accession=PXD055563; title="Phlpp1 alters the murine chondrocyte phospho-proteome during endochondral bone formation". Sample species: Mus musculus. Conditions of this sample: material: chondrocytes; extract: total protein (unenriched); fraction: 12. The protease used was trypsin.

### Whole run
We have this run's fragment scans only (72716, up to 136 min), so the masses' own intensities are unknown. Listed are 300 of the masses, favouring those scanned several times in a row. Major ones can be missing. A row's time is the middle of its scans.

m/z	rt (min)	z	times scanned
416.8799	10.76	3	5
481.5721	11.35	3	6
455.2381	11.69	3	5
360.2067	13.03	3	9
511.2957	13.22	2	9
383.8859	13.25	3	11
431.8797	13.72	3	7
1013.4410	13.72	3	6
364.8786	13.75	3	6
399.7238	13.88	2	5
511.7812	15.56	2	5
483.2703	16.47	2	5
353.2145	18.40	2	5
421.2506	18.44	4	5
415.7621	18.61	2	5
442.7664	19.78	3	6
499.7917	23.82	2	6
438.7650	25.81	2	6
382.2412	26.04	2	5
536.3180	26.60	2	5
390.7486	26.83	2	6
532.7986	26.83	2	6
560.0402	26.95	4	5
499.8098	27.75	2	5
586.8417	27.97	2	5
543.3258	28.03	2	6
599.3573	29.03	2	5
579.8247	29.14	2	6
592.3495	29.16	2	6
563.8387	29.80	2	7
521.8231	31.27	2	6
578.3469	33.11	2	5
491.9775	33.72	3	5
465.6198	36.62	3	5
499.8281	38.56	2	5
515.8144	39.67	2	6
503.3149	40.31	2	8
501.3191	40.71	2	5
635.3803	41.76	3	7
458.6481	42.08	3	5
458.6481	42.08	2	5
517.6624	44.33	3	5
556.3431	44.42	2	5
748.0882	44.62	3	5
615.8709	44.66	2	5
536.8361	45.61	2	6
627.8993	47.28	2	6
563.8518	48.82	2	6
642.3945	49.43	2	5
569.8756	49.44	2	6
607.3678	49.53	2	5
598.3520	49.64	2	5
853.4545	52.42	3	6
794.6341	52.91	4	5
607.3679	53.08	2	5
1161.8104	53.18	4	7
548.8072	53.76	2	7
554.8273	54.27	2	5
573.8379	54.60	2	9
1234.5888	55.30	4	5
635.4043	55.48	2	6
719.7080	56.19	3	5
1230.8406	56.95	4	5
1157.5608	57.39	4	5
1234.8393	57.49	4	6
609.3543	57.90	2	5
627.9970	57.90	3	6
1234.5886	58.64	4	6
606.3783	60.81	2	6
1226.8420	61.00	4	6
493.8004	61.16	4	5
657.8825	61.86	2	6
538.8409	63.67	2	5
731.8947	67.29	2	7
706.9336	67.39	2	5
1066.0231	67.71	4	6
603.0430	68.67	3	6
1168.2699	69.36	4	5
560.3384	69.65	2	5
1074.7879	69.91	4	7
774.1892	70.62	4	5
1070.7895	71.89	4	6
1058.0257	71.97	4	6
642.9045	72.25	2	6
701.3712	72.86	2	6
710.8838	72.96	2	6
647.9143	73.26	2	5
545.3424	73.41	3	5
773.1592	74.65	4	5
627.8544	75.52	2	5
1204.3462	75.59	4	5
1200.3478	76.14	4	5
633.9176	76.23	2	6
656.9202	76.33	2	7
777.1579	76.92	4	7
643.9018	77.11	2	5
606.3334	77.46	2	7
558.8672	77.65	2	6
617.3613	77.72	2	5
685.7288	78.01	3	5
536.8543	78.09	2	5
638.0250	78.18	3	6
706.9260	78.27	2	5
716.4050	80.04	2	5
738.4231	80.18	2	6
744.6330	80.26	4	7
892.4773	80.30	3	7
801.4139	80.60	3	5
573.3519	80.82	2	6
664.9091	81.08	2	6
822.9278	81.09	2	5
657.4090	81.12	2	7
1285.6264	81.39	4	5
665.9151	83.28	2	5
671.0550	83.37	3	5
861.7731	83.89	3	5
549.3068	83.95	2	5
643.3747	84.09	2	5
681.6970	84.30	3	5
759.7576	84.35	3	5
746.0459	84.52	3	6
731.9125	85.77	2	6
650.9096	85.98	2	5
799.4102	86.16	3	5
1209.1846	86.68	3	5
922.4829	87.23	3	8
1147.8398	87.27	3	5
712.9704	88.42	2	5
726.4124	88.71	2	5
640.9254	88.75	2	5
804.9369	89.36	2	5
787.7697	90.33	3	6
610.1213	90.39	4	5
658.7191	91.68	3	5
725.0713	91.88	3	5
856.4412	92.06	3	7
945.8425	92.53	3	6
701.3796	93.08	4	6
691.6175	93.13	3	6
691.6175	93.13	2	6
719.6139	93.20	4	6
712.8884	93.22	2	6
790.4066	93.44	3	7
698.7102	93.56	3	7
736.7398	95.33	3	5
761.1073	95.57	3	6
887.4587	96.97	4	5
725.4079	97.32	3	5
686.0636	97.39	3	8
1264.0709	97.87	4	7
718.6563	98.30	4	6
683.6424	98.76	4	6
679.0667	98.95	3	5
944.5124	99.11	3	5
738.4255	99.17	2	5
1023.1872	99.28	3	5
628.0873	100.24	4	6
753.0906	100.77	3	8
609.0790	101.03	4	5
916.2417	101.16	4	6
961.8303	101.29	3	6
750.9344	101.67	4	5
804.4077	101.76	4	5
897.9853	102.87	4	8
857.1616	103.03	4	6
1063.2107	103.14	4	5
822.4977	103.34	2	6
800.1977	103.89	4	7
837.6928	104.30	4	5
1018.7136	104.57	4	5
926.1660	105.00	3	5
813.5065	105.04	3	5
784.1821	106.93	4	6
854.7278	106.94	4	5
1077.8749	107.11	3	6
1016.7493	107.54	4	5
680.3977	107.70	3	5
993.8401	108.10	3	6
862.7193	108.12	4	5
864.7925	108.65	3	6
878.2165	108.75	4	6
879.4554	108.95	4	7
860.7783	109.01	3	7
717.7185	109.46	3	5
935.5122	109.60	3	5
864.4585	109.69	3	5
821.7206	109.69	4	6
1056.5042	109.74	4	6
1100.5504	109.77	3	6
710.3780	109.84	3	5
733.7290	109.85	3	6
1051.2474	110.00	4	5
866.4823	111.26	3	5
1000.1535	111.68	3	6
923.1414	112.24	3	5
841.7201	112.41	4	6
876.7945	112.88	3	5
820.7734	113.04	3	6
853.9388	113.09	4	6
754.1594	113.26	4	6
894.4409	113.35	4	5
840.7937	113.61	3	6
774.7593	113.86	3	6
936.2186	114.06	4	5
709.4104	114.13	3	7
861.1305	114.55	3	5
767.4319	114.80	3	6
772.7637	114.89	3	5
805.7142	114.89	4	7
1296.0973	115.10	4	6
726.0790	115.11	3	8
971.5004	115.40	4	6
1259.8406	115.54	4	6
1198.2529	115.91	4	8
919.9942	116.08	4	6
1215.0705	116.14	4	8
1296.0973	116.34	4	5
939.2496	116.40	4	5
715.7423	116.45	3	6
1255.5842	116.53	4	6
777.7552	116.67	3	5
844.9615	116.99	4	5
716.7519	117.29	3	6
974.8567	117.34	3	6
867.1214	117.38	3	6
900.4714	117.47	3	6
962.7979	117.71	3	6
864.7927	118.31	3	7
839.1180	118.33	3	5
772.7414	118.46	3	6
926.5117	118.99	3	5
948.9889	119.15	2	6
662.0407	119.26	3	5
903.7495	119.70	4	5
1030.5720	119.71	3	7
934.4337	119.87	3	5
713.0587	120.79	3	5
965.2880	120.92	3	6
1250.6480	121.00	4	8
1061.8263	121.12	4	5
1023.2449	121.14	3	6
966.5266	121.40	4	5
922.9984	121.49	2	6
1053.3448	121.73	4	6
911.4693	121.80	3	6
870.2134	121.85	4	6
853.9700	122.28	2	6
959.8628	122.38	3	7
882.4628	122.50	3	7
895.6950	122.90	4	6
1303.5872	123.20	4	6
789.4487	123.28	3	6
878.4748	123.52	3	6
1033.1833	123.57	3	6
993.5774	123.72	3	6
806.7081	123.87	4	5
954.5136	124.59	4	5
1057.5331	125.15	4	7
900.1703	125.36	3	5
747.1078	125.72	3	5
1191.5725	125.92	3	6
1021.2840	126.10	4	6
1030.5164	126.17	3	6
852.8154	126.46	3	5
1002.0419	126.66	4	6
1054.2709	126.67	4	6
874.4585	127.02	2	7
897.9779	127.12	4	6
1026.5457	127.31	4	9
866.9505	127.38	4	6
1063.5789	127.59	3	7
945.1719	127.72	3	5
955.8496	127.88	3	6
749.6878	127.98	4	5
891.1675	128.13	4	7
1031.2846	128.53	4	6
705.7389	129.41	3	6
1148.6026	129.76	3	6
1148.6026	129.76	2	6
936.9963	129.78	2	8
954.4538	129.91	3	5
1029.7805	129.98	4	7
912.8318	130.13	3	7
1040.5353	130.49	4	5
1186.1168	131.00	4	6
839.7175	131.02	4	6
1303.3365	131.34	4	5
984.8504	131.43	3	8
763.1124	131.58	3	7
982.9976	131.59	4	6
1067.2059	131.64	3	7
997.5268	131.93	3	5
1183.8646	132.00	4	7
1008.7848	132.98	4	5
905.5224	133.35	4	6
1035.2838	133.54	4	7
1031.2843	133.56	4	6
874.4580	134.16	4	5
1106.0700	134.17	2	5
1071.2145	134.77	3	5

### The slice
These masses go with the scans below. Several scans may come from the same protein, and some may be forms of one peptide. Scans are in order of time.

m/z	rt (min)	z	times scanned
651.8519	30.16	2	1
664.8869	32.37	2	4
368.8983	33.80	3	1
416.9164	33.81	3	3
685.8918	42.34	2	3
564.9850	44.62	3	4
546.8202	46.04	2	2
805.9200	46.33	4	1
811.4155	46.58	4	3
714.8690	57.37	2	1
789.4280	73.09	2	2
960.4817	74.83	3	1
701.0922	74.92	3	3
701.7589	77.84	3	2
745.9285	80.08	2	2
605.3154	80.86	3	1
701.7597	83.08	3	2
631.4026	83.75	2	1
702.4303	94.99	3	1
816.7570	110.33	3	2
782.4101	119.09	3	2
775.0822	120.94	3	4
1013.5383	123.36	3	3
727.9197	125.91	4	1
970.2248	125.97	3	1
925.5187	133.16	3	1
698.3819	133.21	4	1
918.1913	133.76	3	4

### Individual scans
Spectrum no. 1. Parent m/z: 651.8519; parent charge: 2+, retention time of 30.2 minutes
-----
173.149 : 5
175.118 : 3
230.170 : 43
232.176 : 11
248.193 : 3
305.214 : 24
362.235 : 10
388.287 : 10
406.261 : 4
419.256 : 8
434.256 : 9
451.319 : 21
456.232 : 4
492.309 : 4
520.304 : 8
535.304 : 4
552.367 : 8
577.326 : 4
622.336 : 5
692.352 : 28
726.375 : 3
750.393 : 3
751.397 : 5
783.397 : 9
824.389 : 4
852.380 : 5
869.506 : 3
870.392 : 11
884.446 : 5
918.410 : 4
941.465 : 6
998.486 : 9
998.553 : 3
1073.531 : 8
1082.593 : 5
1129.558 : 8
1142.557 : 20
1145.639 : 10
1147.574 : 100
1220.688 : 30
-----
Rank 1: [TMTpro]-GGTGDC[Carbamidomethyl]K[TMTpro] (confidence 99%)
Ions assigned:
m/z 305.214: cleaved tag
m/z 362.235: b(1)
m/z 419.256: b(2)
m/z 451.319: y(1)
m/z 492.309: a(3)
m/z 520.304: b(3)
m/z 577.326: b(4)
m/z 692.352: b(5)
m/z 726.375: y(3)
m/z 783.397: y(4)
m/z 824.389: a(6)
m/z 852.380: b(6)
m/z 884.446: y(5)
m/z 941.465: y(6)

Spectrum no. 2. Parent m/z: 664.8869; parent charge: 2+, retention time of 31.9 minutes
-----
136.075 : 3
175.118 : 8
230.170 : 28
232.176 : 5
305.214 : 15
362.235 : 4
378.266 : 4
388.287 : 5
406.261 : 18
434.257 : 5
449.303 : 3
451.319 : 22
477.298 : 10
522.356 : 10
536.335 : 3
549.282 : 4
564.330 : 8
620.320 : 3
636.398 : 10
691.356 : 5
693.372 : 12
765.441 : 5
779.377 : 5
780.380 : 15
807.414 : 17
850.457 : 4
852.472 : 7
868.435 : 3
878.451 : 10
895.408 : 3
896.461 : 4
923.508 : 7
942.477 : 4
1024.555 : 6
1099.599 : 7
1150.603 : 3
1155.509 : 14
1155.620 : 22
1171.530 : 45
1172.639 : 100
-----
Rank 1: [TMTpro]-TASENAK[TMTpro] (confidence 99%)
Ions assigned:
m/z 305.214: cleaved tag
m/z 378.266: a(1)
m/z 406.261: b(1)
m/z 449.303: a(2)
m/z 451.319: y(1)
m/z 477.298: b(2)
m/z 522.356: y(2)
m/z 536.335: a(3)
m/z 564.330: b(3)
m/z 636.398: y(3)
m/z 693.372: b(4)
m/z 765.441: y(4)
m/z 807.414: b(5)
m/z 850.457: a(6)
m/z 852.472: y(5)
m/z 878.451: b(6)
m/z 923.508: y(6)

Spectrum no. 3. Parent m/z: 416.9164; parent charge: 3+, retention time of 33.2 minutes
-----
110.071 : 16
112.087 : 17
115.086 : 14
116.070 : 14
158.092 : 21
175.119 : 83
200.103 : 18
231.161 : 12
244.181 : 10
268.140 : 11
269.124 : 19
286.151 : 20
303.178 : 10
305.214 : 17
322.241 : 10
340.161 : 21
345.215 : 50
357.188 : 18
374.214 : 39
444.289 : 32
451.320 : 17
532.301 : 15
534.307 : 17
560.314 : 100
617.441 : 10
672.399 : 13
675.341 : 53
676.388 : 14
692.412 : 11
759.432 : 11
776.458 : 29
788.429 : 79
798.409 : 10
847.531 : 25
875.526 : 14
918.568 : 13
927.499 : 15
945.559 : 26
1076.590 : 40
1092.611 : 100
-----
Rank 1: [TMTpro]-RIDSVAQR (confidence 99%)
Ions assigned:
m/z 112.087: imm. R-NH3
m/z 158.092: y(1)-NH3
m/z 175.119: y(1)
m/z 200.103: int(AQ)
m/z 231.161: b(1)++
m/z 286.151: y(2)-NH3
m/z 303.178: y(2)
m/z 305.214: cleaved tag
m/z 345.215: b(3)++
m/z 357.188: y(3)-NH3
m/z 374.214: y(3)
m/z 560.314: y(5)
m/z 672.399: b(3)-NH3
m/z 675.341: y(6)
m/z 759.432: b(4)-NH3
m/z 776.458: b(4)
m/z 788.429: y(7)
m/z 847.531: a(5)
m/z 875.526: b(5)

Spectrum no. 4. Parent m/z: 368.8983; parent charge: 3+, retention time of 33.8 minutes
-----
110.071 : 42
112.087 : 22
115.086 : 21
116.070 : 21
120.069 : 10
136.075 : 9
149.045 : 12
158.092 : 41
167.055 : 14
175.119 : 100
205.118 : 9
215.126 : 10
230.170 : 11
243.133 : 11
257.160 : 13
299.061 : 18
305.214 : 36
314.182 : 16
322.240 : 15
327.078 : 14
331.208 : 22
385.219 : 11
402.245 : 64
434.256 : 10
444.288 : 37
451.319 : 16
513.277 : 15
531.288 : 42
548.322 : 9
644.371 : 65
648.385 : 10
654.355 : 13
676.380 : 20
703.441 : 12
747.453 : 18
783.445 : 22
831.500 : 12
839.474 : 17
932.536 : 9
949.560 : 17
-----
Rank 1: [TMTpro]-RLEAGVR (confidence 99%)
Ions assigned:
m/z 112.087: imm. R-NH3
m/z 158.092: y(1)-NH3
m/z 175.119: y(1)
m/z 243.133: int(LE)
m/z 257.160: y(2)-NH3
m/z 305.214: cleaved tag
m/z 314.182: y(3)-NH3
m/z 331.208: y(3)
m/z 385.219: y(4)-NH3
m/z 402.245: y(4)
m/z 513.277: y(5)-H2O
m/z 531.288: y(5)
m/z 644.371: y(6)
m/z 703.441: b(3)
m/z 831.500: b(5)

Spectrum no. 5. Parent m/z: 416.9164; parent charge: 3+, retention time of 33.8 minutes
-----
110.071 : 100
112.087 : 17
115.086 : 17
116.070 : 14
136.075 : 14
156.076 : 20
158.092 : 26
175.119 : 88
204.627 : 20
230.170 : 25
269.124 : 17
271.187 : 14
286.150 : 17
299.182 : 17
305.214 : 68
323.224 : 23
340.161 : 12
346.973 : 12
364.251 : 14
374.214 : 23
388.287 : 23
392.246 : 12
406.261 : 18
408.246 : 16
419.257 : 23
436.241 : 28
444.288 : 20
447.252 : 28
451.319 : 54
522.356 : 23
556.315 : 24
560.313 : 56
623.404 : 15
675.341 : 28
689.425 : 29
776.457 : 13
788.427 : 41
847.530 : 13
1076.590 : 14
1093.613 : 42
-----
The same precursor as scan 3. The peaks in common include scan 3's b(4), y(1), y(3), y(5), y(6) and y(7).
Rank 1: [TMTpro]-RIDSVAQR (confidence 99%)
Ions assigned:
m/z 112.087: imm. R-NH3
m/z 158.092: y(1)-NH3
m/z 175.119: y(1)
m/z 286.150: y(2)-NH3
m/z 305.214: cleaved tag
m/z 374.214: y(3)
m/z 560.313: y(5)
m/z 675.341: y(6)
m/z 689.425: b(3)
m/z 776.457: b(4)
m/z 788.427: y(7)

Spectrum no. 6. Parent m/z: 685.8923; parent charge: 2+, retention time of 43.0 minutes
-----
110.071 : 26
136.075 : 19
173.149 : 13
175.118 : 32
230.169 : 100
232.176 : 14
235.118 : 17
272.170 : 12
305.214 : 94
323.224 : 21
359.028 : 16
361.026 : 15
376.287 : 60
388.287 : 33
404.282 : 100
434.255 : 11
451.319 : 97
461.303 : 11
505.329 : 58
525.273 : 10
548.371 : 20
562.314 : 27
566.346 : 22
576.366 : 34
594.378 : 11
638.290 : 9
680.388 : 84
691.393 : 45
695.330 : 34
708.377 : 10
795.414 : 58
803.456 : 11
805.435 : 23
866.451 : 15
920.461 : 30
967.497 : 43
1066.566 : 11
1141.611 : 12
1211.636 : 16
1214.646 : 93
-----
Rank 1: [TMTpro]-VTDANDK[TMTpro] (confidence 35%) or [TMTpro]-VTADDNK[TMTpro] (confidence 30%)
Ions assigned (top candidate):
m/z 305.214: cleaved tag
m/z 376.287: a(1)
m/z 404.282: b(1)
m/z 451.319: y(1)
m/z 505.329: b(2)
m/z 566.346: y(2)
m/z 680.388: y(3)
m/z 691.393: b(4)
m/z 805.435: b(5)
m/z 866.451: y(5)
m/z 920.461: b(6)
m/z 967.497: y(6)

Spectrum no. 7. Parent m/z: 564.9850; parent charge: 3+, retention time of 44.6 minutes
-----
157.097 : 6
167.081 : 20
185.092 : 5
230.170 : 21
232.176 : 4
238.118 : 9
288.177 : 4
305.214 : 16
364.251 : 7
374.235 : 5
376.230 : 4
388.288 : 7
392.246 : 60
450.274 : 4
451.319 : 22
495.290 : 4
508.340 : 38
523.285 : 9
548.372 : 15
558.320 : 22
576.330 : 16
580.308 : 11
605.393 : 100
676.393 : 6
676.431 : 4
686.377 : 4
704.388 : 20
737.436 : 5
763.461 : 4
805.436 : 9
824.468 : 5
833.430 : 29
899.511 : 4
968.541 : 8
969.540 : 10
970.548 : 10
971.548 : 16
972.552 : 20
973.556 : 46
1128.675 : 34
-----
Rank 1: [TMTpro]-SPSQEPSAPGK[TMTpro] (confidence 99%)
Ions assigned:
m/z 157.097: int(PS-CO)
m/z 167.081: int(PS-H2O)
m/z 185.092: int(PS)
m/z 305.214: cleaved tag
m/z 364.251: a(1)
m/z 392.246: b(1)
m/z 451.319: y(1)
m/z 508.340: y(2)
m/z 558.320: b(3)-H2O
m/z 576.330: b(3)
m/z 605.393: y(3)
m/z 676.393: a(4)
m/z 676.431: y(4)
m/z 686.377: b(4)-H2O
m/z 704.388: b(4)
m/z 763.461: y(5)
m/z 805.436: a(5)
m/z 833.430: b(5)
m/z 971.548: y(7)-H2O
m/z 972.552: y(7)-H2O isotope

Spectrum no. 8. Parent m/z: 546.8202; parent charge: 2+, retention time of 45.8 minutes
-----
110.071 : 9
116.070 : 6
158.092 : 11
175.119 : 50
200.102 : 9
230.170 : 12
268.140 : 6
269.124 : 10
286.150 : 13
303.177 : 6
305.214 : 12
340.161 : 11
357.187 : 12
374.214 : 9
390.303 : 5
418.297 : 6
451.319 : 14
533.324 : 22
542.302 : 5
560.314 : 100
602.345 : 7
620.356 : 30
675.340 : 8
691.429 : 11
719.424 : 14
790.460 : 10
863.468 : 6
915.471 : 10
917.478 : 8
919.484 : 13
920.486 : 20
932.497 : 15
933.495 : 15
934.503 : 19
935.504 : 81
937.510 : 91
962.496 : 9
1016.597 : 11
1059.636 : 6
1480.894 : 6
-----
Relative to scan 3, the neutral mass is about 156.10 Da lighter. Shared peaks include that scan's y(1), y(2), y(3), y(5) and y(6). Moved by the same mass: scan 3's b(4) to 620.356 (b(3) here), b(5) to 719.424 (b(4) here).
Rank 1: [TMTpro]-IDSVAQR (confidence 99%)
Ions assigned:
m/z 158.092: y(1)-NH3
m/z 175.119: y(1)
m/z 200.102: int(AQ)
m/z 286.150: y(2)-NH3
m/z 303.177: y(2)
m/z 305.214: cleaved tag
m/z 357.187: y(3)-NH3
m/z 374.214: y(3)
m/z 390.303: a(1)
m/z 418.297: b(1)
m/z 533.324: b(2)
m/z 542.302: y(5)-H2O
m/z 560.314: y(5)
m/z 602.345: b(3)-H2O
m/z 620.356: b(3)
m/z 675.340: y(6)
m/z 691.429: a(4)
m/z 719.424: b(4)
m/z 790.460: b(5)

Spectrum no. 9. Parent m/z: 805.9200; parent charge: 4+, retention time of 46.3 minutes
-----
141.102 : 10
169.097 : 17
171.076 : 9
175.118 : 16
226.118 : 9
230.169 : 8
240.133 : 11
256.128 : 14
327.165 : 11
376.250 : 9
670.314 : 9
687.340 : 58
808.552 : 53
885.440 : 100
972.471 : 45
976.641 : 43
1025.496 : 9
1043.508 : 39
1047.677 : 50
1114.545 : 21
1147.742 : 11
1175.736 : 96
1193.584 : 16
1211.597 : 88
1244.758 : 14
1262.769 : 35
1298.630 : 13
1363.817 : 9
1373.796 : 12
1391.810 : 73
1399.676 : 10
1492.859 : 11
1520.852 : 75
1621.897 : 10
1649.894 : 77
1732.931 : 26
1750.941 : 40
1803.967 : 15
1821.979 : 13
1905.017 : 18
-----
Rank 1: [TMTpro]-AK[TMTpro]PAAQSEEETATSPAASPTPQSAER (confidence 99%)
Ions assigned:
m/z 141.102: int(PA-CO)
m/z 169.097: int(PA)
m/z 175.118: y(1)
m/z 226.118: int(PQ)
m/z 240.133: int(PAA)
m/z 256.128: int(SPA)
m/z 327.165: int(TPQ)
m/z 376.250: b(1)
m/z 670.314: y(6)-NH3
m/z 687.340: y(6)
m/z 808.552: b(2)
m/z 885.440: y(8)
m/z 972.471: y(9)
m/z 976.641: b(4)
m/z 1025.496: y(10)-H2O
m/z 1043.508: y(10)
m/z 1047.677: b(5)
m/z 1114.545: y(11)
m/z 1147.742: a(6)
m/z 1175.736: b(6)
m/z 1193.584: y(12)-H2O
m/z 1211.597: y(12)
m/z 1244.758: b(7)-H2O
m/z 1262.769: b(7)
m/z 1298.630: y(13)
m/z 1363.817: a(8)
m/z 1373.796: b(8)-H2O
m/z 1391.810: b(8)
m/z 1399.676: y(14)
m/z 1492.859: a(9)
m/z 1520.852: b(9)
m/z 1621.897: a(10)
m/z 1649.894: b(10)
m/z 1732.931: b(11)-H2O
m/z 1750.941: b(11)
m/z 1803.967: b(12)-H2O
m/z 1821.979: b(12)
m/z 1905.017: b(13)-H2O

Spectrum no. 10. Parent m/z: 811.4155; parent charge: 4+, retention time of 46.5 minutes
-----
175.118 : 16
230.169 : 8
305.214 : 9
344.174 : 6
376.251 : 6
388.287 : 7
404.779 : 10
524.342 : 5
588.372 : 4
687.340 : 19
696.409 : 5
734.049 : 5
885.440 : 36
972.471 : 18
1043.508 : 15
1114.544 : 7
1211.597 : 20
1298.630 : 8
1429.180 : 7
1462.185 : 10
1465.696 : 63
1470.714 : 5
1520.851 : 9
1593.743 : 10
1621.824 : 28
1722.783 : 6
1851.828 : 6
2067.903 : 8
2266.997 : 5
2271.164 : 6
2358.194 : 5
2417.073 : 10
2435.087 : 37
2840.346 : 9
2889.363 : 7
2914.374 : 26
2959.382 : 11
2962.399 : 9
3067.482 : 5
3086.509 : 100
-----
Against scan 9, this peptide measures about 21.98 Da heavier. Recurring here: that scan's y(1), y(6), y(8), y(9), y(10), y(11), y(12) and y(13).
Rank 1: [TMTpro]-AK[TMTpro]PAAQSEEETATSPAASPTPQSAER with a sodium ion in place of a proton (+21.982 Da) (unlocalised) (confidence 90%)
Ions assigned:
m/z 175.118: y(1)
m/z 305.214: cleaved tag
m/z 344.174: y(6)++
m/z 376.251: b(1)
m/z 404.779: b(2)++
m/z 524.342: b(5)++
m/z 588.372: b(6)++
m/z 687.340: y(6)
m/z 696.409: b(8)++
m/z 885.440: y(8)
m/z 972.471: y(9)
m/z 1043.508: y(10)
m/z 1114.544: y(11)
m/z 1211.597: y(12)
m/z 1298.630: y(13)
m/z 1470.714: y(15)
m/z 1520.851: b(9)
m/z 1621.824: parent++
m/z 1722.783: y(17)
m/z 1851.828: y(18)
m/z 2067.903: y(20)
m/z 2266.997: y(22)
m/z 2271.164: b(17)
m/z 2358.194: b(18)
m/z 2417.073: y(24)-H2O
m/z 2435.087: y(24)

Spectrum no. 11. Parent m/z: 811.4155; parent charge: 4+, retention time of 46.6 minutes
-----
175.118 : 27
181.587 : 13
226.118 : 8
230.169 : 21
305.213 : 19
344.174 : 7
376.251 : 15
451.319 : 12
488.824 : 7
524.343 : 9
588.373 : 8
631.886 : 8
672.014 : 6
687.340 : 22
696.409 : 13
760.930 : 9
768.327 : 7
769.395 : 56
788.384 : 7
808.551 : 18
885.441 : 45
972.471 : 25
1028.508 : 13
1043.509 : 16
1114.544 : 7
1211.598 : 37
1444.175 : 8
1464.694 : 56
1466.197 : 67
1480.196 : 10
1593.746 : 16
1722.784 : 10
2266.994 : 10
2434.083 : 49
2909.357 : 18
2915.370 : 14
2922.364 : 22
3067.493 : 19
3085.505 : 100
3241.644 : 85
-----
Same precursor as scan 10 and at about the same time. The peaks in common include scan 10's y(6)++, y(8), y(9), y(10), y(11), y(12), y(17) and y(22).
Rank 1: [TMTpro]-AK[TMTpro]PAAQSEEETATSPAASPTPQSAER, carrying a sodium ion in place of a proton (+21.982 Da) at an undetermined site (confidence 90%)
Ions assigned:
m/z 175.118: y(1)
m/z 305.213: cleaved tag
m/z 344.174: y(6)++
m/z 376.251: b(1)
m/z 488.824: b(4)++
m/z 524.343: b(5)++
m/z 588.373: b(6)++
m/z 631.886: b(7)++
m/z 687.340: y(6)
m/z 696.409: b(8)++
m/z 760.930: b(9)++
m/z 788.384: y(7)
m/z 808.551: b(2)
m/z 885.441: y(8)
m/z 972.471: y(9)
m/z 1043.509: y(10)
m/z 1114.544: y(11)
m/z 1211.598: y(12)
m/z 1722.784: y(17)
m/z 2266.994: y(22)

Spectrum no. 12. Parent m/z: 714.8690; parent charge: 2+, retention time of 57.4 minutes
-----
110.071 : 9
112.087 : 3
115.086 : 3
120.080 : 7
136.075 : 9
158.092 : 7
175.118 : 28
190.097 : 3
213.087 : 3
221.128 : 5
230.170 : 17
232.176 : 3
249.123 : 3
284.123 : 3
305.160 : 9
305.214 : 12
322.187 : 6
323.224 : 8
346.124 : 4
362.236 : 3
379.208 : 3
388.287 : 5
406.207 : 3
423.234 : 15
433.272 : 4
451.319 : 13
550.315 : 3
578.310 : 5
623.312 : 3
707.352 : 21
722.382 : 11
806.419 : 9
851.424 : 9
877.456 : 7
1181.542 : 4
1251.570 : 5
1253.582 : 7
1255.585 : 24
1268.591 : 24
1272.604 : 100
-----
Rank 1: [TMTpro]-GSEEVAETFR (confidence 99%)
Ions assigned:
m/z 112.087: imm. R-NH3
m/z 120.080: imm. F
m/z 158.092: y(1)-NH3
m/z 175.118: y(1)
m/z 305.160: y(2)-NH3
m/z 305.214: cleaved tag
m/z 322.187: y(2)
m/z 346.124: int(SEE)
m/z 362.236: b(1)
m/z 406.207: y(3)-NH3
m/z 423.234: y(3)
m/z 550.315: a(3)
m/z 578.310: b(3)
m/z 623.312: y(5)
m/z 707.352: b(4)
m/z 722.382: y(6)
m/z 806.419: b(5)
m/z 851.424: y(7)
m/z 877.456: b(6)

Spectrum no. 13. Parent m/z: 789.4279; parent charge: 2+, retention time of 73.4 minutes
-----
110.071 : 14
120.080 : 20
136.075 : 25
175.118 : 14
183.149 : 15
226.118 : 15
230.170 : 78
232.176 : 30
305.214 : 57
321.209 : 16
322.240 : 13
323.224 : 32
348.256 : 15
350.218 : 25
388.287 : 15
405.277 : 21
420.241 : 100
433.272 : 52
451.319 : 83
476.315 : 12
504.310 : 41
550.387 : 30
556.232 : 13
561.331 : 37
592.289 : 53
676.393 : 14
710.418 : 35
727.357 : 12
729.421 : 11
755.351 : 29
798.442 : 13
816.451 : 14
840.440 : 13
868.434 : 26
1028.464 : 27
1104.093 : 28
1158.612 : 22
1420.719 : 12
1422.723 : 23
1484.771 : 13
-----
Rank 1: [TMTpro]-N[Deamidated]GDYLC[Carbamidomethyl]VK[TMTpro] (confidence 99%)
Ions assigned:
m/z 136.075: imm. Y
m/z 305.214: cleaved tag
m/z 420.241: b(1)
m/z 451.319: y(1)
m/z 550.387: y(2)
m/z 592.289: b(3)
m/z 710.418: y(3)
m/z 727.357: a(4)
m/z 755.351: b(4)
m/z 840.440: a(5)
m/z 868.434: b(5)
m/z 1028.464: b(6)
m/z 1158.612: y(7)

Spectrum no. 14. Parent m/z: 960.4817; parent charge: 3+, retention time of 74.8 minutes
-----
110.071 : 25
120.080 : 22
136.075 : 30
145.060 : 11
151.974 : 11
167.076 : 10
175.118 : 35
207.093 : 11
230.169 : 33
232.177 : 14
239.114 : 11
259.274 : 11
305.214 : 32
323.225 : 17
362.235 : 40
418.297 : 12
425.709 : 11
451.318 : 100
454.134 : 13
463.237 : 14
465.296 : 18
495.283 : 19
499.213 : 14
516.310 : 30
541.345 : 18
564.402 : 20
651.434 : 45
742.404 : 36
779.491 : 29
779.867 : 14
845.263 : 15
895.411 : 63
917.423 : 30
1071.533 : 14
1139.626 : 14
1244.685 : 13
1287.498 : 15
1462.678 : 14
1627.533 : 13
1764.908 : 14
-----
Rank 1: [TMTpro]-GPGPEGSGAGSYFSGQGSDTGASLK[TMTpro] (confidence 90%)
Ions assigned:
m/z 120.080: imm. F
m/z 136.075: imm. Y
m/z 145.060: int(GS)
m/z 305.214: cleaved tag
m/z 362.235: b(1)
m/z 451.318: y(1)
m/z 499.213: int(PEGSGA)
m/z 516.310: b(3)
m/z 564.402: y(2)
m/z 651.434: y(3)
m/z 742.404: b(5)
m/z 779.491: y(5)
m/z 1071.533: b(10)
m/z 1139.626: y(9)

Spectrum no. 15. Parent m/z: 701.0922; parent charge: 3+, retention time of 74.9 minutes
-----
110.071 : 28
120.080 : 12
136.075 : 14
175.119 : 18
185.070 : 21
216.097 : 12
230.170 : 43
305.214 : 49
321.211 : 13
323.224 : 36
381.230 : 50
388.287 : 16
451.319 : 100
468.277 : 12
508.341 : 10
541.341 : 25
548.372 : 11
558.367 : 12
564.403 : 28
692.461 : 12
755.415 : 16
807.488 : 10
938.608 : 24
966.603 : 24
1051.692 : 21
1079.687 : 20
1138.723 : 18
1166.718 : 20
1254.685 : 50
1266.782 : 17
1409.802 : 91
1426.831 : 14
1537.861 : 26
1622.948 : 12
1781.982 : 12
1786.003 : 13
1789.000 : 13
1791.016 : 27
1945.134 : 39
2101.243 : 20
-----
Rank 1: [TMTpro]-PRPPTLLSQDQIK[TMTpro] (confidence 99%)
Ions assigned:
m/z 305.214: cleaved tag
m/z 451.319: y(1)
m/z 468.277: y(5)++
m/z 541.341: b(2)-NH3
m/z 558.367: b(2)
m/z 564.403: y(2)
m/z 692.461: y(3)
m/z 807.488: y(4)
m/z 938.608: a(6)
m/z 966.603: b(6)
m/z 1051.692: a(7)
m/z 1079.687: b(7)
m/z 1138.723: a(8)
m/z 1166.718: b(8)
m/z 1409.802: b(10)
m/z 1537.861: b(11)

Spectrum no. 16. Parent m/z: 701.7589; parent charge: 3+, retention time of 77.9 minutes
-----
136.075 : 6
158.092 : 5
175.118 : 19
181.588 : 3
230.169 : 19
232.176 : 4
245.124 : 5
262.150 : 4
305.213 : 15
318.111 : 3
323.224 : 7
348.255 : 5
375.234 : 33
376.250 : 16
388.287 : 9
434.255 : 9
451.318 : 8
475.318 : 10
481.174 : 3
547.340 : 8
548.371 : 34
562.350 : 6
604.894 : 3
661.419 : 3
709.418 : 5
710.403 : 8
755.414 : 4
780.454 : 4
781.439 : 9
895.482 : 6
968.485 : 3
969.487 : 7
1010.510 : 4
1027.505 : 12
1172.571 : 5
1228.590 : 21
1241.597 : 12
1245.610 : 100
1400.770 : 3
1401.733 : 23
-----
Rank 1: [TMTpro]-AVSFAN[Deamidated]DLK[TMTpro]PK[TMTpro] (confidence 95%)
Ions assigned:
m/z 305.213: cleaved tag
m/z 348.255: a(1)
m/z 376.250: b(1)
m/z 451.318: y(1)
m/z 475.318: b(2)
m/z 548.371: y(2)
m/z 562.350: b(3)
m/z 604.894: y(5)++
m/z 661.419: int(DLK[TMTpro])
m/z 709.418: b(4)
m/z 780.454: b(5)
m/z 895.482: b(6)
m/z 1010.510: b(7)

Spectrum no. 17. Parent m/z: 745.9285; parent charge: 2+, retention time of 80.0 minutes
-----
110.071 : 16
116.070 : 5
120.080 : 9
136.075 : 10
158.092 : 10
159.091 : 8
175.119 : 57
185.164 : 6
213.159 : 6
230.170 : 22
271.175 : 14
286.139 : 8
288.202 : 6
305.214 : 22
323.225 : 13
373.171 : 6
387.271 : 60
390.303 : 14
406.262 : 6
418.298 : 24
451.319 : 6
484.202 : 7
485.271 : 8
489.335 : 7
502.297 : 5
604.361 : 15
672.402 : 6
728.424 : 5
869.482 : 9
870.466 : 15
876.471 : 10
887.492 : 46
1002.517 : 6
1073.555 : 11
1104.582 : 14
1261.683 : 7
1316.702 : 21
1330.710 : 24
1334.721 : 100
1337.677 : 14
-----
Rank 1: [TMTpro]-LADQSGLDVIR (confidence 99%)
Ions assigned:
m/z 158.092: y(1)-NH3
m/z 175.119: y(1)
m/z 185.164: int(VI-CO)
m/z 213.159: int(VI)
m/z 271.175: y(2)-NH3
m/z 286.139: int(GLD)
m/z 288.202: y(2)
m/z 305.214: cleaved tag
m/z 373.171: int(SGLD)
m/z 387.271: y(3)
m/z 390.303: a(1)
m/z 418.298: b(1)
m/z 485.271: y(4)-NH3
m/z 489.335: b(2)
m/z 502.297: y(4)
m/z 604.361: b(3)
m/z 672.402: y(6)
m/z 869.482: y(8)-H2O
m/z 870.466: y(8)-NH3
m/z 876.471: b(6)
m/z 887.492: y(8)
m/z 1002.517: y(9)
m/z 1073.555: y(10)
m/z 1104.582: b(8)

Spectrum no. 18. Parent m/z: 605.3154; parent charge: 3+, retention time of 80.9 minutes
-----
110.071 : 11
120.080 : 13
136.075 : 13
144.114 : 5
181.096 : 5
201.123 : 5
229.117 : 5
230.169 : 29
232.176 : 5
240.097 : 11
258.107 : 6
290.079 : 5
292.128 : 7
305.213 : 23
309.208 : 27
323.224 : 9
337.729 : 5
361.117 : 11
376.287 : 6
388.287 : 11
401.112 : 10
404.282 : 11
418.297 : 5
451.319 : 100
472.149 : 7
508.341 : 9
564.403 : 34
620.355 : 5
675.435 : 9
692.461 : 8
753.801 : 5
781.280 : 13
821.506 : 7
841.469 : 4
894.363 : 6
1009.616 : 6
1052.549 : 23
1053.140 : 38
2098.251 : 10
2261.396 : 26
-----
Rank 1: YQEC[Carbamidomethyl]EALVEQLK[TMTpro] (confidence 99%)
Ions assigned:
m/z 136.075: imm. Y
m/z 292.128: b(2)
m/z 305.213: cleaved tag
m/z 361.117: int(C[Carbamidomethyl]EA)
m/z 451.319: y(1)
m/z 564.403: y(2)
m/z 675.435: y(3)-NH3
m/z 692.461: y(3)
m/z 781.280: b(6)
m/z 821.506: y(4)
m/z 894.363: b(7)

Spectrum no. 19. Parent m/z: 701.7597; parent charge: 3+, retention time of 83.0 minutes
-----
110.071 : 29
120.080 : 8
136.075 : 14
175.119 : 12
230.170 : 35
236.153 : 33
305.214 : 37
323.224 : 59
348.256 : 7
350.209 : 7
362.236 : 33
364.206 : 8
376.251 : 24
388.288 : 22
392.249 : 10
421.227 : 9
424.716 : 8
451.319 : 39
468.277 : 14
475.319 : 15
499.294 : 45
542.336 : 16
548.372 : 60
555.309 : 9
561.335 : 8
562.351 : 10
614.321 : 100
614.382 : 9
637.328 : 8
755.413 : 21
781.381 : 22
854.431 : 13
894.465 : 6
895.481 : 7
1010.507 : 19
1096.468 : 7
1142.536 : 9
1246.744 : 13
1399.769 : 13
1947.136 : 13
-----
Same precursor as scan 16, but 5 min later. The peaks in common include scan 16's b(1), b(2), b(3), b(6), b(7), y(1) and y(2).
Rank 1: [TMTpro]-AVSFAN[Deamidated]DLK[TMTpro]PK[TMTpro] (confidence 95%)
Ions assigned:
m/z 120.080: imm. F
m/z 305.214: cleaved tag
m/z 348.256: a(1)
m/z 376.251: b(1)
m/z 451.319: y(1)
m/z 475.319: b(2)
m/z 548.372: y(2)
m/z 562.351: b(3)
m/z 895.481: b(6)
m/z 1010.507: b(7)

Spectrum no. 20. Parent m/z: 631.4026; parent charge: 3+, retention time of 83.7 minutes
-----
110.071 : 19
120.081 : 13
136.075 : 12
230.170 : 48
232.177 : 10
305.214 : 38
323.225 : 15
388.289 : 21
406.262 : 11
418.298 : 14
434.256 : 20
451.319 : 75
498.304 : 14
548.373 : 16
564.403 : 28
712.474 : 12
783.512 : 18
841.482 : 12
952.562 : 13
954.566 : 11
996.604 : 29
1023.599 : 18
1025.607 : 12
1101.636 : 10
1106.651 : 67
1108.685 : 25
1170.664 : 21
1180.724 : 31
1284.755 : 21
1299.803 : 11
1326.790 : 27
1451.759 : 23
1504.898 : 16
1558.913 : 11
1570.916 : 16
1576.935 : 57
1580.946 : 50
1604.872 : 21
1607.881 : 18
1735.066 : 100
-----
Rank 1: [TMTpro]-EK[TMTpro]EIAFLK[TMTpro] at M+2 (confidence 99%)
Ions assigned:
m/z 120.081: imm. F
m/z 305.214: cleaved tag
m/z 406.262: a(1)
m/z 434.256: b(1)
m/z 451.319: y(1)
m/z 498.304: b(3)++
m/z 564.403: y(2)
m/z 1108.685: b(4)
m/z 1326.790: b(6)

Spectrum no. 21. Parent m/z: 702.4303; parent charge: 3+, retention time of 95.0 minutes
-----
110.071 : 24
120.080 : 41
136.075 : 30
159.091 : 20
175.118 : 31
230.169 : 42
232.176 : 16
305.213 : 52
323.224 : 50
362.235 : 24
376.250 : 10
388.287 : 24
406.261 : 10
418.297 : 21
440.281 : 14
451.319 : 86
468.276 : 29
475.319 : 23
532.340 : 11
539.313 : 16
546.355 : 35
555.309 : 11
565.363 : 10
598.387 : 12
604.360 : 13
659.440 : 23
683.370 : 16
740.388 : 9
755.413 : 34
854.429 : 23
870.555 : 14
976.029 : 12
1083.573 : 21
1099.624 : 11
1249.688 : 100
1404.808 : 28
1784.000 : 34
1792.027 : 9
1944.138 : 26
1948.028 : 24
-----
Rank 1: [TMTpro]-GIALWGGDK[TMTpro]FK[TMTpro] at M+1 (confidence 99%)
Ions assigned:
m/z 120.080: imm. F
m/z 159.091: imm. W
m/z 305.213: cleaved tag
m/z 362.235: b(1)
m/z 451.319: y(1)
m/z 475.319: b(2)
m/z 546.355: b(3)
m/z 598.387: y(2)
m/z 659.440: b(4)

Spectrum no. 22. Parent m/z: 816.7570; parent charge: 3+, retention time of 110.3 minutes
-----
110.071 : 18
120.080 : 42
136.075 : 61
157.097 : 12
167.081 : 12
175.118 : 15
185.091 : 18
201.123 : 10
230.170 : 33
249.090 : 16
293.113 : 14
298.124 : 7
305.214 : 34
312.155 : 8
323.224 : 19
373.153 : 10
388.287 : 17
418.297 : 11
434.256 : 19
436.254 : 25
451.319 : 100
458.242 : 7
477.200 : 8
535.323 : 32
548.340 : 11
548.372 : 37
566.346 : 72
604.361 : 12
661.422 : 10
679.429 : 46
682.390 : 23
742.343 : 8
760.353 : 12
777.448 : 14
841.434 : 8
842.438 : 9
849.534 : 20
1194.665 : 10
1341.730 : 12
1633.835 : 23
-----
Rank 1: M[Oxidation]TLDTLSIYETPSMGLLDK[TMTpro] (confidence 90%)
Ions assigned:
m/z 136.075: imm. Y
m/z 185.091: b(2)-CH4SO
m/z 201.123: int(LS)
m/z 249.090: b(2)
m/z 293.113: int(YE)
m/z 305.214: cleaved tag
m/z 373.153: int(PSMG)
m/z 451.319: y(1)
m/z 477.200: b(4)
m/z 548.340: y(2)-H2O
m/z 566.346: y(2)
m/z 661.422: y(3)-H2O
m/z 679.429: y(3)
m/z 760.353: b(7)-H2O
m/z 849.534: y(5)

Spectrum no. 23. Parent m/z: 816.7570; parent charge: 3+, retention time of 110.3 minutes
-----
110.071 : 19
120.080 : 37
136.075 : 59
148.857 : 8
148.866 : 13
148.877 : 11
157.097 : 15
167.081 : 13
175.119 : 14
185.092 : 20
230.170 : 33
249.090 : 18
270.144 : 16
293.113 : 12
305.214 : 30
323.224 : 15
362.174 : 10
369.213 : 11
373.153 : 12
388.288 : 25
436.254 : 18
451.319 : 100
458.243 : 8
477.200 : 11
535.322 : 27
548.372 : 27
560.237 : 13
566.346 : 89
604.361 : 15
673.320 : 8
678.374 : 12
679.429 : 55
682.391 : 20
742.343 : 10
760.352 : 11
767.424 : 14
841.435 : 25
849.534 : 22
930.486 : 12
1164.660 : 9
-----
Same precursor as scan 22 and at about the same time. Shared peaks include that scan's b(2), b(4), y(1), y(2), y(3) and y(5).
Rank 1: M[Oxidation]TLDTLSIYETPSMGLLDK[TMTpro] (confidence 90%)
Ions assigned:
m/z 136.075: imm. Y
m/z 185.092: b(2)-CH4SO
m/z 249.090: b(2)
m/z 293.113: int(YE)
m/z 305.214: cleaved tag
m/z 362.174: b(3)
m/z 373.153: int(PSMG)
m/z 451.319: y(1)
m/z 477.200: b(4)
m/z 560.237: b(5)-H2O
m/z 566.346: y(2)
m/z 673.320: b(6)-H2O
m/z 679.429: y(3)
m/z 760.352: b(7)-H2O
m/z 849.534: y(5)
m/z 1164.660: y(8)

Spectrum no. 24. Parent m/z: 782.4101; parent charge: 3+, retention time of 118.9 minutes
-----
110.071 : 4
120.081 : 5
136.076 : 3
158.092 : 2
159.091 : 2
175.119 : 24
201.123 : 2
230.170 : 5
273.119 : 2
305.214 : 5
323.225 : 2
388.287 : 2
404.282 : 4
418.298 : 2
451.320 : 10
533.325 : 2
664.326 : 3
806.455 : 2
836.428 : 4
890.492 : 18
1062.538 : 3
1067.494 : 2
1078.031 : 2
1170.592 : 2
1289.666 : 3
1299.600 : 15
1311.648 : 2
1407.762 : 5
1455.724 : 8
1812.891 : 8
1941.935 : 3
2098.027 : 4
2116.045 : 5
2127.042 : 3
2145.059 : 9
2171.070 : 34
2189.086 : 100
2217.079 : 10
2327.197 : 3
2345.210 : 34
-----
Rank 1: [TMTpro]-VETATVENIGDLLSSSIDR and a sodium ion in place of a proton (+21.982 Da), position not fixed by the fragments (confidence 90%)
Ions assigned:
m/z 158.092: y(1)-NH3
m/z 175.119: y(1)
m/z 273.119: y(2)-NH3
m/z 305.214: cleaved tag
m/z 404.282: b(1)
m/z 533.325: b(2)
m/z 664.326: y(6)
m/z 806.455: b(5)
m/z 890.492: y(8)
m/z 1062.538: y(10)
m/z 1170.592: b(8)
m/z 1289.666: y(12)
m/z 1455.724: b(11)
m/z 1812.891: y(17)
m/z 1941.935: y(18)
m/z 2345.210: parent

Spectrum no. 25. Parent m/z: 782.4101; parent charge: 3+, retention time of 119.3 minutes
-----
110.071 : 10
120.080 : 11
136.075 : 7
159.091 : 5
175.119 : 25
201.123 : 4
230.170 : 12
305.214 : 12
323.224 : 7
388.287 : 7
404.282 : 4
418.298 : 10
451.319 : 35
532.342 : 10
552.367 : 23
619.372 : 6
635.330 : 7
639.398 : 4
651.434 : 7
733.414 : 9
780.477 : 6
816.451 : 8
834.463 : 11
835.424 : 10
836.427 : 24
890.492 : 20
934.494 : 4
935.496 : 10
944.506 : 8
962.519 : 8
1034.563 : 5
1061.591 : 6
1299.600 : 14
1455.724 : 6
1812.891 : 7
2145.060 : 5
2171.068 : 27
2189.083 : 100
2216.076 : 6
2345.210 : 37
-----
Rank 1: [TMTpro]-VETATVENIGDLLSSSIDR, carrying a sodium ion in place of a proton (+21.982 Da) at an undetermined site (confidence 40%)
Ions assigned:
m/z 175.119: y(1)
m/z 305.214: cleaved tag
m/z 404.282: b(1)
m/z 890.492: y(8)
m/z 1034.563: b(7)
m/z 1455.724: b(11)
m/z 1812.891: y(17)
m/z 2345.210: parent

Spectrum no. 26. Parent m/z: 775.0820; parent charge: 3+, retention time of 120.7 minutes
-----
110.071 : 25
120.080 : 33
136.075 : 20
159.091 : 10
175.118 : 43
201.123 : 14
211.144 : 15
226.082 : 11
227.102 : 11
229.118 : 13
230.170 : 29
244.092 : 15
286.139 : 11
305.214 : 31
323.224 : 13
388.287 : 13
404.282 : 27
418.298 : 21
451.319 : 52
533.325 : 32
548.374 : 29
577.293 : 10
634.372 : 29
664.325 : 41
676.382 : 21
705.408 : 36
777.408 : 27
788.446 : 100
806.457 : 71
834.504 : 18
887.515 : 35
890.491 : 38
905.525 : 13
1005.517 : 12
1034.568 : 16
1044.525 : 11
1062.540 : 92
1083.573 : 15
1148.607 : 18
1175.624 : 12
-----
Relative to scan 24, this peptide measures about 21.98 Da lighter. Recurring here: scan 24's b(1), b(2), b(5), y(1), y(6), y(8) and y(10). Shifted by that mass: that scan's b(8) to 1148.607.
Rank 1: [TMTpro]-VETATVENIGDLLSSSIDR (confidence 99%)
Ions assigned:
m/z 175.118: y(1)
m/z 201.123: int(TV)
m/z 226.082: int(EN-H2O)
m/z 229.118: int(VE)
m/z 244.092: int(EN)
m/z 286.139: int(IGD)
m/z 305.214: cleaved tag
m/z 404.282: b(1)
m/z 533.325: b(2)
m/z 577.293: y(5)
m/z 634.372: b(3)
m/z 664.325: y(6)
m/z 705.408: b(4)
m/z 777.408: y(7)
m/z 788.446: b(5)-H2O
m/z 806.457: b(5)
m/z 887.515: b(6)-H2O
m/z 890.491: y(8)
m/z 905.525: b(6)
m/z 1005.517: y(9)
m/z 1034.568: b(7)
m/z 1044.525: y(10)-H2O
m/z 1062.540: y(10)
m/z 1148.607: b(8)
m/z 1175.624: y(11)

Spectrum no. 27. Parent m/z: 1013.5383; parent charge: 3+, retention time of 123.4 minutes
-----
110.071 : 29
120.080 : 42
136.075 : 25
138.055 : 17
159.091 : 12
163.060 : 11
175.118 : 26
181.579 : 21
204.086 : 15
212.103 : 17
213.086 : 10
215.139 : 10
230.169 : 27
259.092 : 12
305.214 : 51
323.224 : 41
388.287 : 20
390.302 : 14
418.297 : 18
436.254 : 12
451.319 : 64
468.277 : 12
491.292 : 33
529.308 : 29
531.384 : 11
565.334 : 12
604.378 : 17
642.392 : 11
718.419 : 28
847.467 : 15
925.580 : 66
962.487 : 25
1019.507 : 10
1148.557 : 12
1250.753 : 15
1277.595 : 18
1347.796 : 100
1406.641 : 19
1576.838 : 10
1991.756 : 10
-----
Rank 1: [TMTpro]-WINEDGEEELATPPLDGIILPGVTR (confidence 99%)
Ions assigned:
m/z 159.091: imm. W
m/z 175.118: y(1)
m/z 259.092: int(EE)
m/z 305.214: cleaved tag
m/z 491.292: b(1)
m/z 529.308: y(5)
m/z 604.378: b(2)
m/z 642.392: y(6)
m/z 718.419: b(3)
m/z 847.467: b(4)
m/z 925.580: y(9)
m/z 962.487: b(5)
m/z 1019.507: b(6)
m/z 1148.557: b(7)
m/z 1250.753: y(12)
m/z 1277.595: b(8)
m/z 1347.796: y(13)
m/z 1406.641: b(9)

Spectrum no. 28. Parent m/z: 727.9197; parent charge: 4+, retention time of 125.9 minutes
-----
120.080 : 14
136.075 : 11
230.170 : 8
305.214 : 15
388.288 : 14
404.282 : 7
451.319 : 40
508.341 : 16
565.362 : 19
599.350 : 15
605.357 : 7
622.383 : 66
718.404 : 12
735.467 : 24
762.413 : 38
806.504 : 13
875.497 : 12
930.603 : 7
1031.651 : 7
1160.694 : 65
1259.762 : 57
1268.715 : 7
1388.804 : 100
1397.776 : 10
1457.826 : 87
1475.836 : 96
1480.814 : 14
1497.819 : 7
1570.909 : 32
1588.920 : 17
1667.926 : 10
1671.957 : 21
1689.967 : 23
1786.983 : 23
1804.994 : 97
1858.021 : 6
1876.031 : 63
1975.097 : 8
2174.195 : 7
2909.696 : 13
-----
Rank 1: [TMTpro]-RISGLVTEVESLTDAVQALGNK[TMTpro] (confidence 99%)
Ions assigned:
m/z 305.214: cleaved tag
m/z 451.319: y(1)
m/z 565.362: y(2)
m/z 605.357: y(3)-NH3
m/z 622.383: y(3)
m/z 735.467: y(4)
m/z 806.504: y(5)
m/z 930.603: b(6)
m/z 1031.651: b(7)
m/z 1160.694: b(8)
m/z 1259.762: b(9)
m/z 1388.804: b(10)
m/z 1457.826: b(11)-H2O
m/z 1475.836: b(11)
m/z 1570.909: b(12)-H2O
m/z 1588.920: b(12)
m/z 1671.957: b(13)-H2O
m/z 1689.967: b(13)
m/z 1786.983: b(14)-H2O
m/z 1804.994: b(14)
m/z 1858.021: b(15)-H2O
m/z 1876.031: b(15)
m/z 1975.097: b(16)
m/z 2174.195: b(18)

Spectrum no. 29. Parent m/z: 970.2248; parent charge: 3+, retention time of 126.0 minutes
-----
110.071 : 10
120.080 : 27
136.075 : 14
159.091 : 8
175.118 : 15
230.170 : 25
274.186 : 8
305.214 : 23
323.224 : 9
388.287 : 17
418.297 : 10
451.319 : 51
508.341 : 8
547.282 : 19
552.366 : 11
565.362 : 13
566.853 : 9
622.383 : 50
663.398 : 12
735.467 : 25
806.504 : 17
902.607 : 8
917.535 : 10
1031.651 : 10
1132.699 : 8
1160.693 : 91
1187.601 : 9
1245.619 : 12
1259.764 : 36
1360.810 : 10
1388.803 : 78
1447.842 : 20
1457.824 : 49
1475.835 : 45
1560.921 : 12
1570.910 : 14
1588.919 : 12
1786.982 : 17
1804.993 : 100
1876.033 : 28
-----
Same neutral mass as scan 28, at another charge and at about the same time. Recurring here: that scan's b(12), b(14), b(15), y(1), y(2), y(3), y(4) and y(5).
Rank 1: [TMTpro]-RISGLVTEVESLTDAVQALGNK[TMTpro] (confidence 99%)
Ions assigned:
m/z 305.214: cleaved tag
m/z 451.319: y(1)
m/z 565.362: y(2)
m/z 622.383: y(3)
m/z 735.467: y(4)
m/z 806.504: y(5)
m/z 917.535: y(6)-NH3
m/z 1031.651: b(7)
m/z 1132.699: a(8)
m/z 1160.693: b(8)
m/z 1259.764: b(9)
m/z 1360.810: a(10)
m/z 1388.803: b(10)
m/z 1447.842: a(11)
m/z 1457.824: b(11)-H2O
m/z 1475.835: b(11)
m/z 1560.921: a(12)
m/z 1570.910: b(12)-H2O
m/z 1588.919: b(12)
m/z 1786.982: b(14)-H2O
m/z 1804.993: b(14)
m/z 1876.033: b(15)

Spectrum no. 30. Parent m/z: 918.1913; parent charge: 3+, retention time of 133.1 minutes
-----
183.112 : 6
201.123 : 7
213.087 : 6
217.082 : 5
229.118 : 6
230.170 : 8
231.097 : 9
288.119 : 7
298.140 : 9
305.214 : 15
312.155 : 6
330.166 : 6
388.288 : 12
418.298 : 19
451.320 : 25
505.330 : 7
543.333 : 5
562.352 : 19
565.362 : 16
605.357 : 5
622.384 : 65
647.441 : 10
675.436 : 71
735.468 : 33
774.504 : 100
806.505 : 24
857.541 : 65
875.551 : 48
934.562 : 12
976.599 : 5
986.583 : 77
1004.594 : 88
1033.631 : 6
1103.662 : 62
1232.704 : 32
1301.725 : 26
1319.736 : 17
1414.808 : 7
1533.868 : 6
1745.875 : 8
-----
Compared with scan 28, the neutral mass is about 156.10 Da lighter. Recurring here: scan 28's y(1), y(2), y(3), y(4) and y(5). Moved by the same mass: that scan's b(6) to 774.504 (b(5) here), b(7) to 875.551 (b(6) here), b(8) to 1004.594 (b(7) here), b(9) to 1103.662 (b(8) here), b(10) to 1232.704 (b(9) here).
Rank 1: [TMTpro]-ISGLVTEVESLTDAVQALGNK[TMTpro] (confidence 99%)
Ions assigned:
m/z 183.112: int(VT-H2O)
m/z 201.123: int(VT)
m/z 213.087: int(TE-H2O)
m/z 217.082: int(ES)
m/z 229.118: int(EV)
m/z 231.097: int(TE)
m/z 288.119: int(TDA)
m/z 305.214: cleaved tag
m/z 312.155: int(VTE-H2O)
m/z 330.166: int(VTE)
m/z 418.298: b(1)
m/z 451.320: y(1)
m/z 505.330: b(2)
m/z 562.352: b(3)
m/z 565.362: y(2)
m/z 605.357: y(3)-NH3
m/z 622.384: y(3)
m/z 647.441: a(4)
m/z 675.436: b(4)
m/z 735.468: y(4)
m/z 774.504: b(5)
m/z 806.505: y(5)
m/z 857.541: b(6)-H2O
m/z 875.551: b(6)
m/z 934.562: y(6)
m/z 976.599: a(7)
m/z 986.583: b(7)-H2O
m/z 1004.594: b(7)
m/z 1033.631: y(7)
m/z 1103.662: b(8)
m/z 1232.704: b(9)
m/z 1301.725: b(10)-H2O
m/z 1319.736: b(10)
m/z 1414.808: b(11)-H2O
m/z 1533.868: b(12)

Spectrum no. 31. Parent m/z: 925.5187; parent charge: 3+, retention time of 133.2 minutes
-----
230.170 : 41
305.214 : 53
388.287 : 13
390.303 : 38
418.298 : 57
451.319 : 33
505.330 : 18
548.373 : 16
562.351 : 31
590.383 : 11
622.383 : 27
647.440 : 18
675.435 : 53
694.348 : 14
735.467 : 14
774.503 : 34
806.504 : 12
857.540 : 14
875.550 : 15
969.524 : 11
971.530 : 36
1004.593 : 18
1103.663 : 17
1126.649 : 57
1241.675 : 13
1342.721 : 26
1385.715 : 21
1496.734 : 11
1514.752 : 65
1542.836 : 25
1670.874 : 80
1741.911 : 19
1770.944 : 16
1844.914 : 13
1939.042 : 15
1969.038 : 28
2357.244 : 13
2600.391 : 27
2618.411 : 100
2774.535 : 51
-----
Relative to scan 30, the neutral mass is about 21.98 Da heavier. Recurring here: that scan's b(5), b(6), b(7), b(8), y(1), y(3), y(4) and y(5).
Rank 1: [TMTpro]-ISGLVTEVESLTDAVQALGNK[TMTpro] with a sodium ion in place of a proton (+21.982 Da) (unlocalised) (confidence 90%)
Ions assigned:
m/z 305.214: cleaved tag
m/z 390.303: a(1)
m/z 418.298: b(1)
m/z 451.319: y(1)
m/z 505.330: b(2)
m/z 562.351: b(3)
m/z 622.383: y(3)
m/z 647.440: a(4)
m/z 675.435: b(4)
m/z 735.467: y(4)
m/z 774.503: b(5)
m/z 806.504: y(5)
m/z 857.540: b(6)-H2O
m/z 875.550: b(6)
m/z 1004.593: b(7)
m/z 1103.663: b(8)
m/z 1241.675: y(9)
m/z 1342.721: y(10)
m/z 1542.836: y(12)
m/z 1670.874: b(13)
m/z 1741.911: b(14)
m/z 1770.944: y(14)
m/z 1969.038: b(16)
m/z 2357.244: y(20)
m/z 2774.535: parent

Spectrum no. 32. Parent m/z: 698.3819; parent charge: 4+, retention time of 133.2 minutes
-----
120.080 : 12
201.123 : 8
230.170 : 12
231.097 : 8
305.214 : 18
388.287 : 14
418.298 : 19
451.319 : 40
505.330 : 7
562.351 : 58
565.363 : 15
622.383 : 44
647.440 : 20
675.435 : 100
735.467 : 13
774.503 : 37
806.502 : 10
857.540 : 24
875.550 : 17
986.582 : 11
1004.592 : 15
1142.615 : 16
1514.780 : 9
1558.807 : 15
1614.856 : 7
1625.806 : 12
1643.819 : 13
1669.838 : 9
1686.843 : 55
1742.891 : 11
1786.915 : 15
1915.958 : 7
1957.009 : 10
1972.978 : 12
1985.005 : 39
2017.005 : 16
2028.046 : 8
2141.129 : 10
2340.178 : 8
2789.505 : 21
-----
Compared with scan 30, this peptide measures about 37.95 Da heavier. The peaks in common include that scan's b(5), b(6), b(7), y(1), y(2), y(3), y(4) and y(5).
Rank 1: [TMTpro]-ISGLVTEVESLTDAVQALGNK[TMTpro] and a calcium ion in place of two protons (+37.947 Da), position not fixed by the fragments (confidence 90%)
Ions assigned:
m/z 201.123: int(VT)
m/z 231.097: int(TE)
m/z 305.214: cleaved tag
m/z 418.298: b(1)
m/z 451.319: y(1)
m/z 505.330: b(2)
m/z 562.351: b(3)
m/z 565.363: y(2)
m/z 622.383: y(3)
m/z 647.440: a(4)
m/z 675.435: b(4)
m/z 735.467: y(4)
m/z 774.503: b(5)
m/z 806.502: y(5)
m/z 857.540: b(6)-H2O
m/z 875.550: b(6)
m/z 986.582: b(7)-H2O
m/z 1004.592: b(7)
m/z 1558.807: y(12)
m/z 1669.838: y(13)-H2O
m/z 1686.843: b(13)
m/z 1786.915: y(14)
m/z 1915.958: y(15)
m/z 1957.009: a(16)
m/z 1985.005: b(16)
m/z 2017.005: y(16)
m/z 2340.178: b(20)

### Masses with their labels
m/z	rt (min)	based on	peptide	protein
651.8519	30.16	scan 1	[TMTpro]-GGTGDC[Carbamidomethyl]K[TMTpro]	Bcat1
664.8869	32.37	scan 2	[TMTpro]-TASENAK[TMTpro]	Ikbip
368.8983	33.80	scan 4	[TMTpro]-RLEAGVR	Ttn (or a close relative)
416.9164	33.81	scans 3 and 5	[TMTpro]-RIDSVAQR	Ikbip
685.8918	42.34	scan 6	[TMTpro]-VTDANDK[TMTpro] (only a guess)	-
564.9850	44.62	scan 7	[TMTpro]-SPSQEPSAPGK[TMTpro]	Eif3b
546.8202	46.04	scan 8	[TMTpro]-IDSVAQR	Ikbip
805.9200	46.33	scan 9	[TMTpro]-AK[TMTpro]PAAQSEEETATSPAASPTPQSAER	Eif3b
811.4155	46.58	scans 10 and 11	[TMTpro]-AK[TMTpro]PAAQSEEETATSPAASPTPQSAER with a sodium ion in place of a proton (+21.982 Da); the site is not settled	Eif3b
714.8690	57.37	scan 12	[TMTpro]-GSEEVAETFR	Bcat1
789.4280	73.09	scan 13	[TMTpro]-N[Deamidated]GDYLC[Carbamidomethyl]VK[TMTpro]	Eif3b
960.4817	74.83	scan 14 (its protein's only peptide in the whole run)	[TMTpro]-GPGPEGSGAGSYFSGQGSDTGASLK[TMTpro]	Junb (rests on one peptide)
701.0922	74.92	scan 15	[TMTpro]-PRPPTLLSQDQIK[TMTpro]	Eif3b
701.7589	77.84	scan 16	[TMTpro]-AVSFAN[Deamidated]DLK[TMTpro]PK[TMTpro]	Ikbip
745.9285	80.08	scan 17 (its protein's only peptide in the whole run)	[TMTpro]-LADQSGLDVIR	Mrpl43 (rests on one peptide)
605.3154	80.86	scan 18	YQEC[Carbamidomethyl]EALVEQLK[TMTpro]	Ikbip
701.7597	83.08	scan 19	[TMTpro]-AVSFAN[Deamidated]DLK[TMTpro]PK[TMTpro]	Ikbip
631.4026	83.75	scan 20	[TMTpro]-EK[TMTpro]EIAFLK[TMTpro] at M+2	Ikbip
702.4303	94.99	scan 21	[TMTpro]-GIALWGGDK[TMTpro]FK[TMTpro] at M+1	Eif3b
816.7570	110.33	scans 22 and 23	M[Oxidation]TLDTLSIYETPSMGLLDK[TMTpro]	Eif3b
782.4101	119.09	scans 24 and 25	[TMTpro]-VETATVENIGDLLSSSIDR with a sodium ion in place of a proton (+21.982 Da) (unlocalised)	Ikbip
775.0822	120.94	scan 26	[TMTpro]-VETATVENIGDLLSSSIDR	Ikbip
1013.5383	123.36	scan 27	[TMTpro]-WINEDGEEELATPPLDGIILPGVTR	Bcat1
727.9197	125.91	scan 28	[TMTpro]-RISGLVTEVESLTDAVQALGNK[TMTpro]	Ikbip
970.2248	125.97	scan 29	[TMTpro]-RISGLVTEVESLTDAVQALGNK[TMTpro]	Ikbip
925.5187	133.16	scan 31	[TMTpro]-ISGLVTEVESLTDAVQALGNK[TMTpro], carrying a sodium ion in place of a proton (+21.982 Da) at an undetermined site	Ikbip
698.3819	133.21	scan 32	[TMTpro]-ISGLVTEVESLTDAVQALGNK[TMTpro], carrying a calcium ion in place of two protons (+37.947 Da) at an undetermined site	Ikbip
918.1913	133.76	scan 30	[TMTpro]-ISGLVTEVESLTDAVQALGNK[TMTpro]	Ikbip

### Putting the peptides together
- Scans 1, 12 and 27: 3 peptides of Branched-chain-amino-acid aminotransferase, cytosolic (Bcat1, P24288). These scans cover residues 17-26, 216-222 and 267-291 of its 386 residues.
- Scans 2, 3, 5, 8, 16, 18, 19, 20, 24, 26, 28, 29, 30, 31 and 32: 9 peptides of Isoform 2 of Inhibitor of nuclear factor kappa-B kinase-interacting protein (Ikbip, Q9DBZ1-2). These scans cover residues 97-108, 178-199, 203-221, 228-242, 270-280 and 313-320 of its 345 residues. Scan 25 may belong here too.
- Scans 7, 9, 10, 11, 13, 15, 21, 22 and 23: 6 peptides of Eukaryotic translation initiation factor 3 subunit B (Eif3b, Q8JZQ9). These scans cover residues 62-98, 345-355, 430-448, 511-518 and 695-707 of its 803 residues.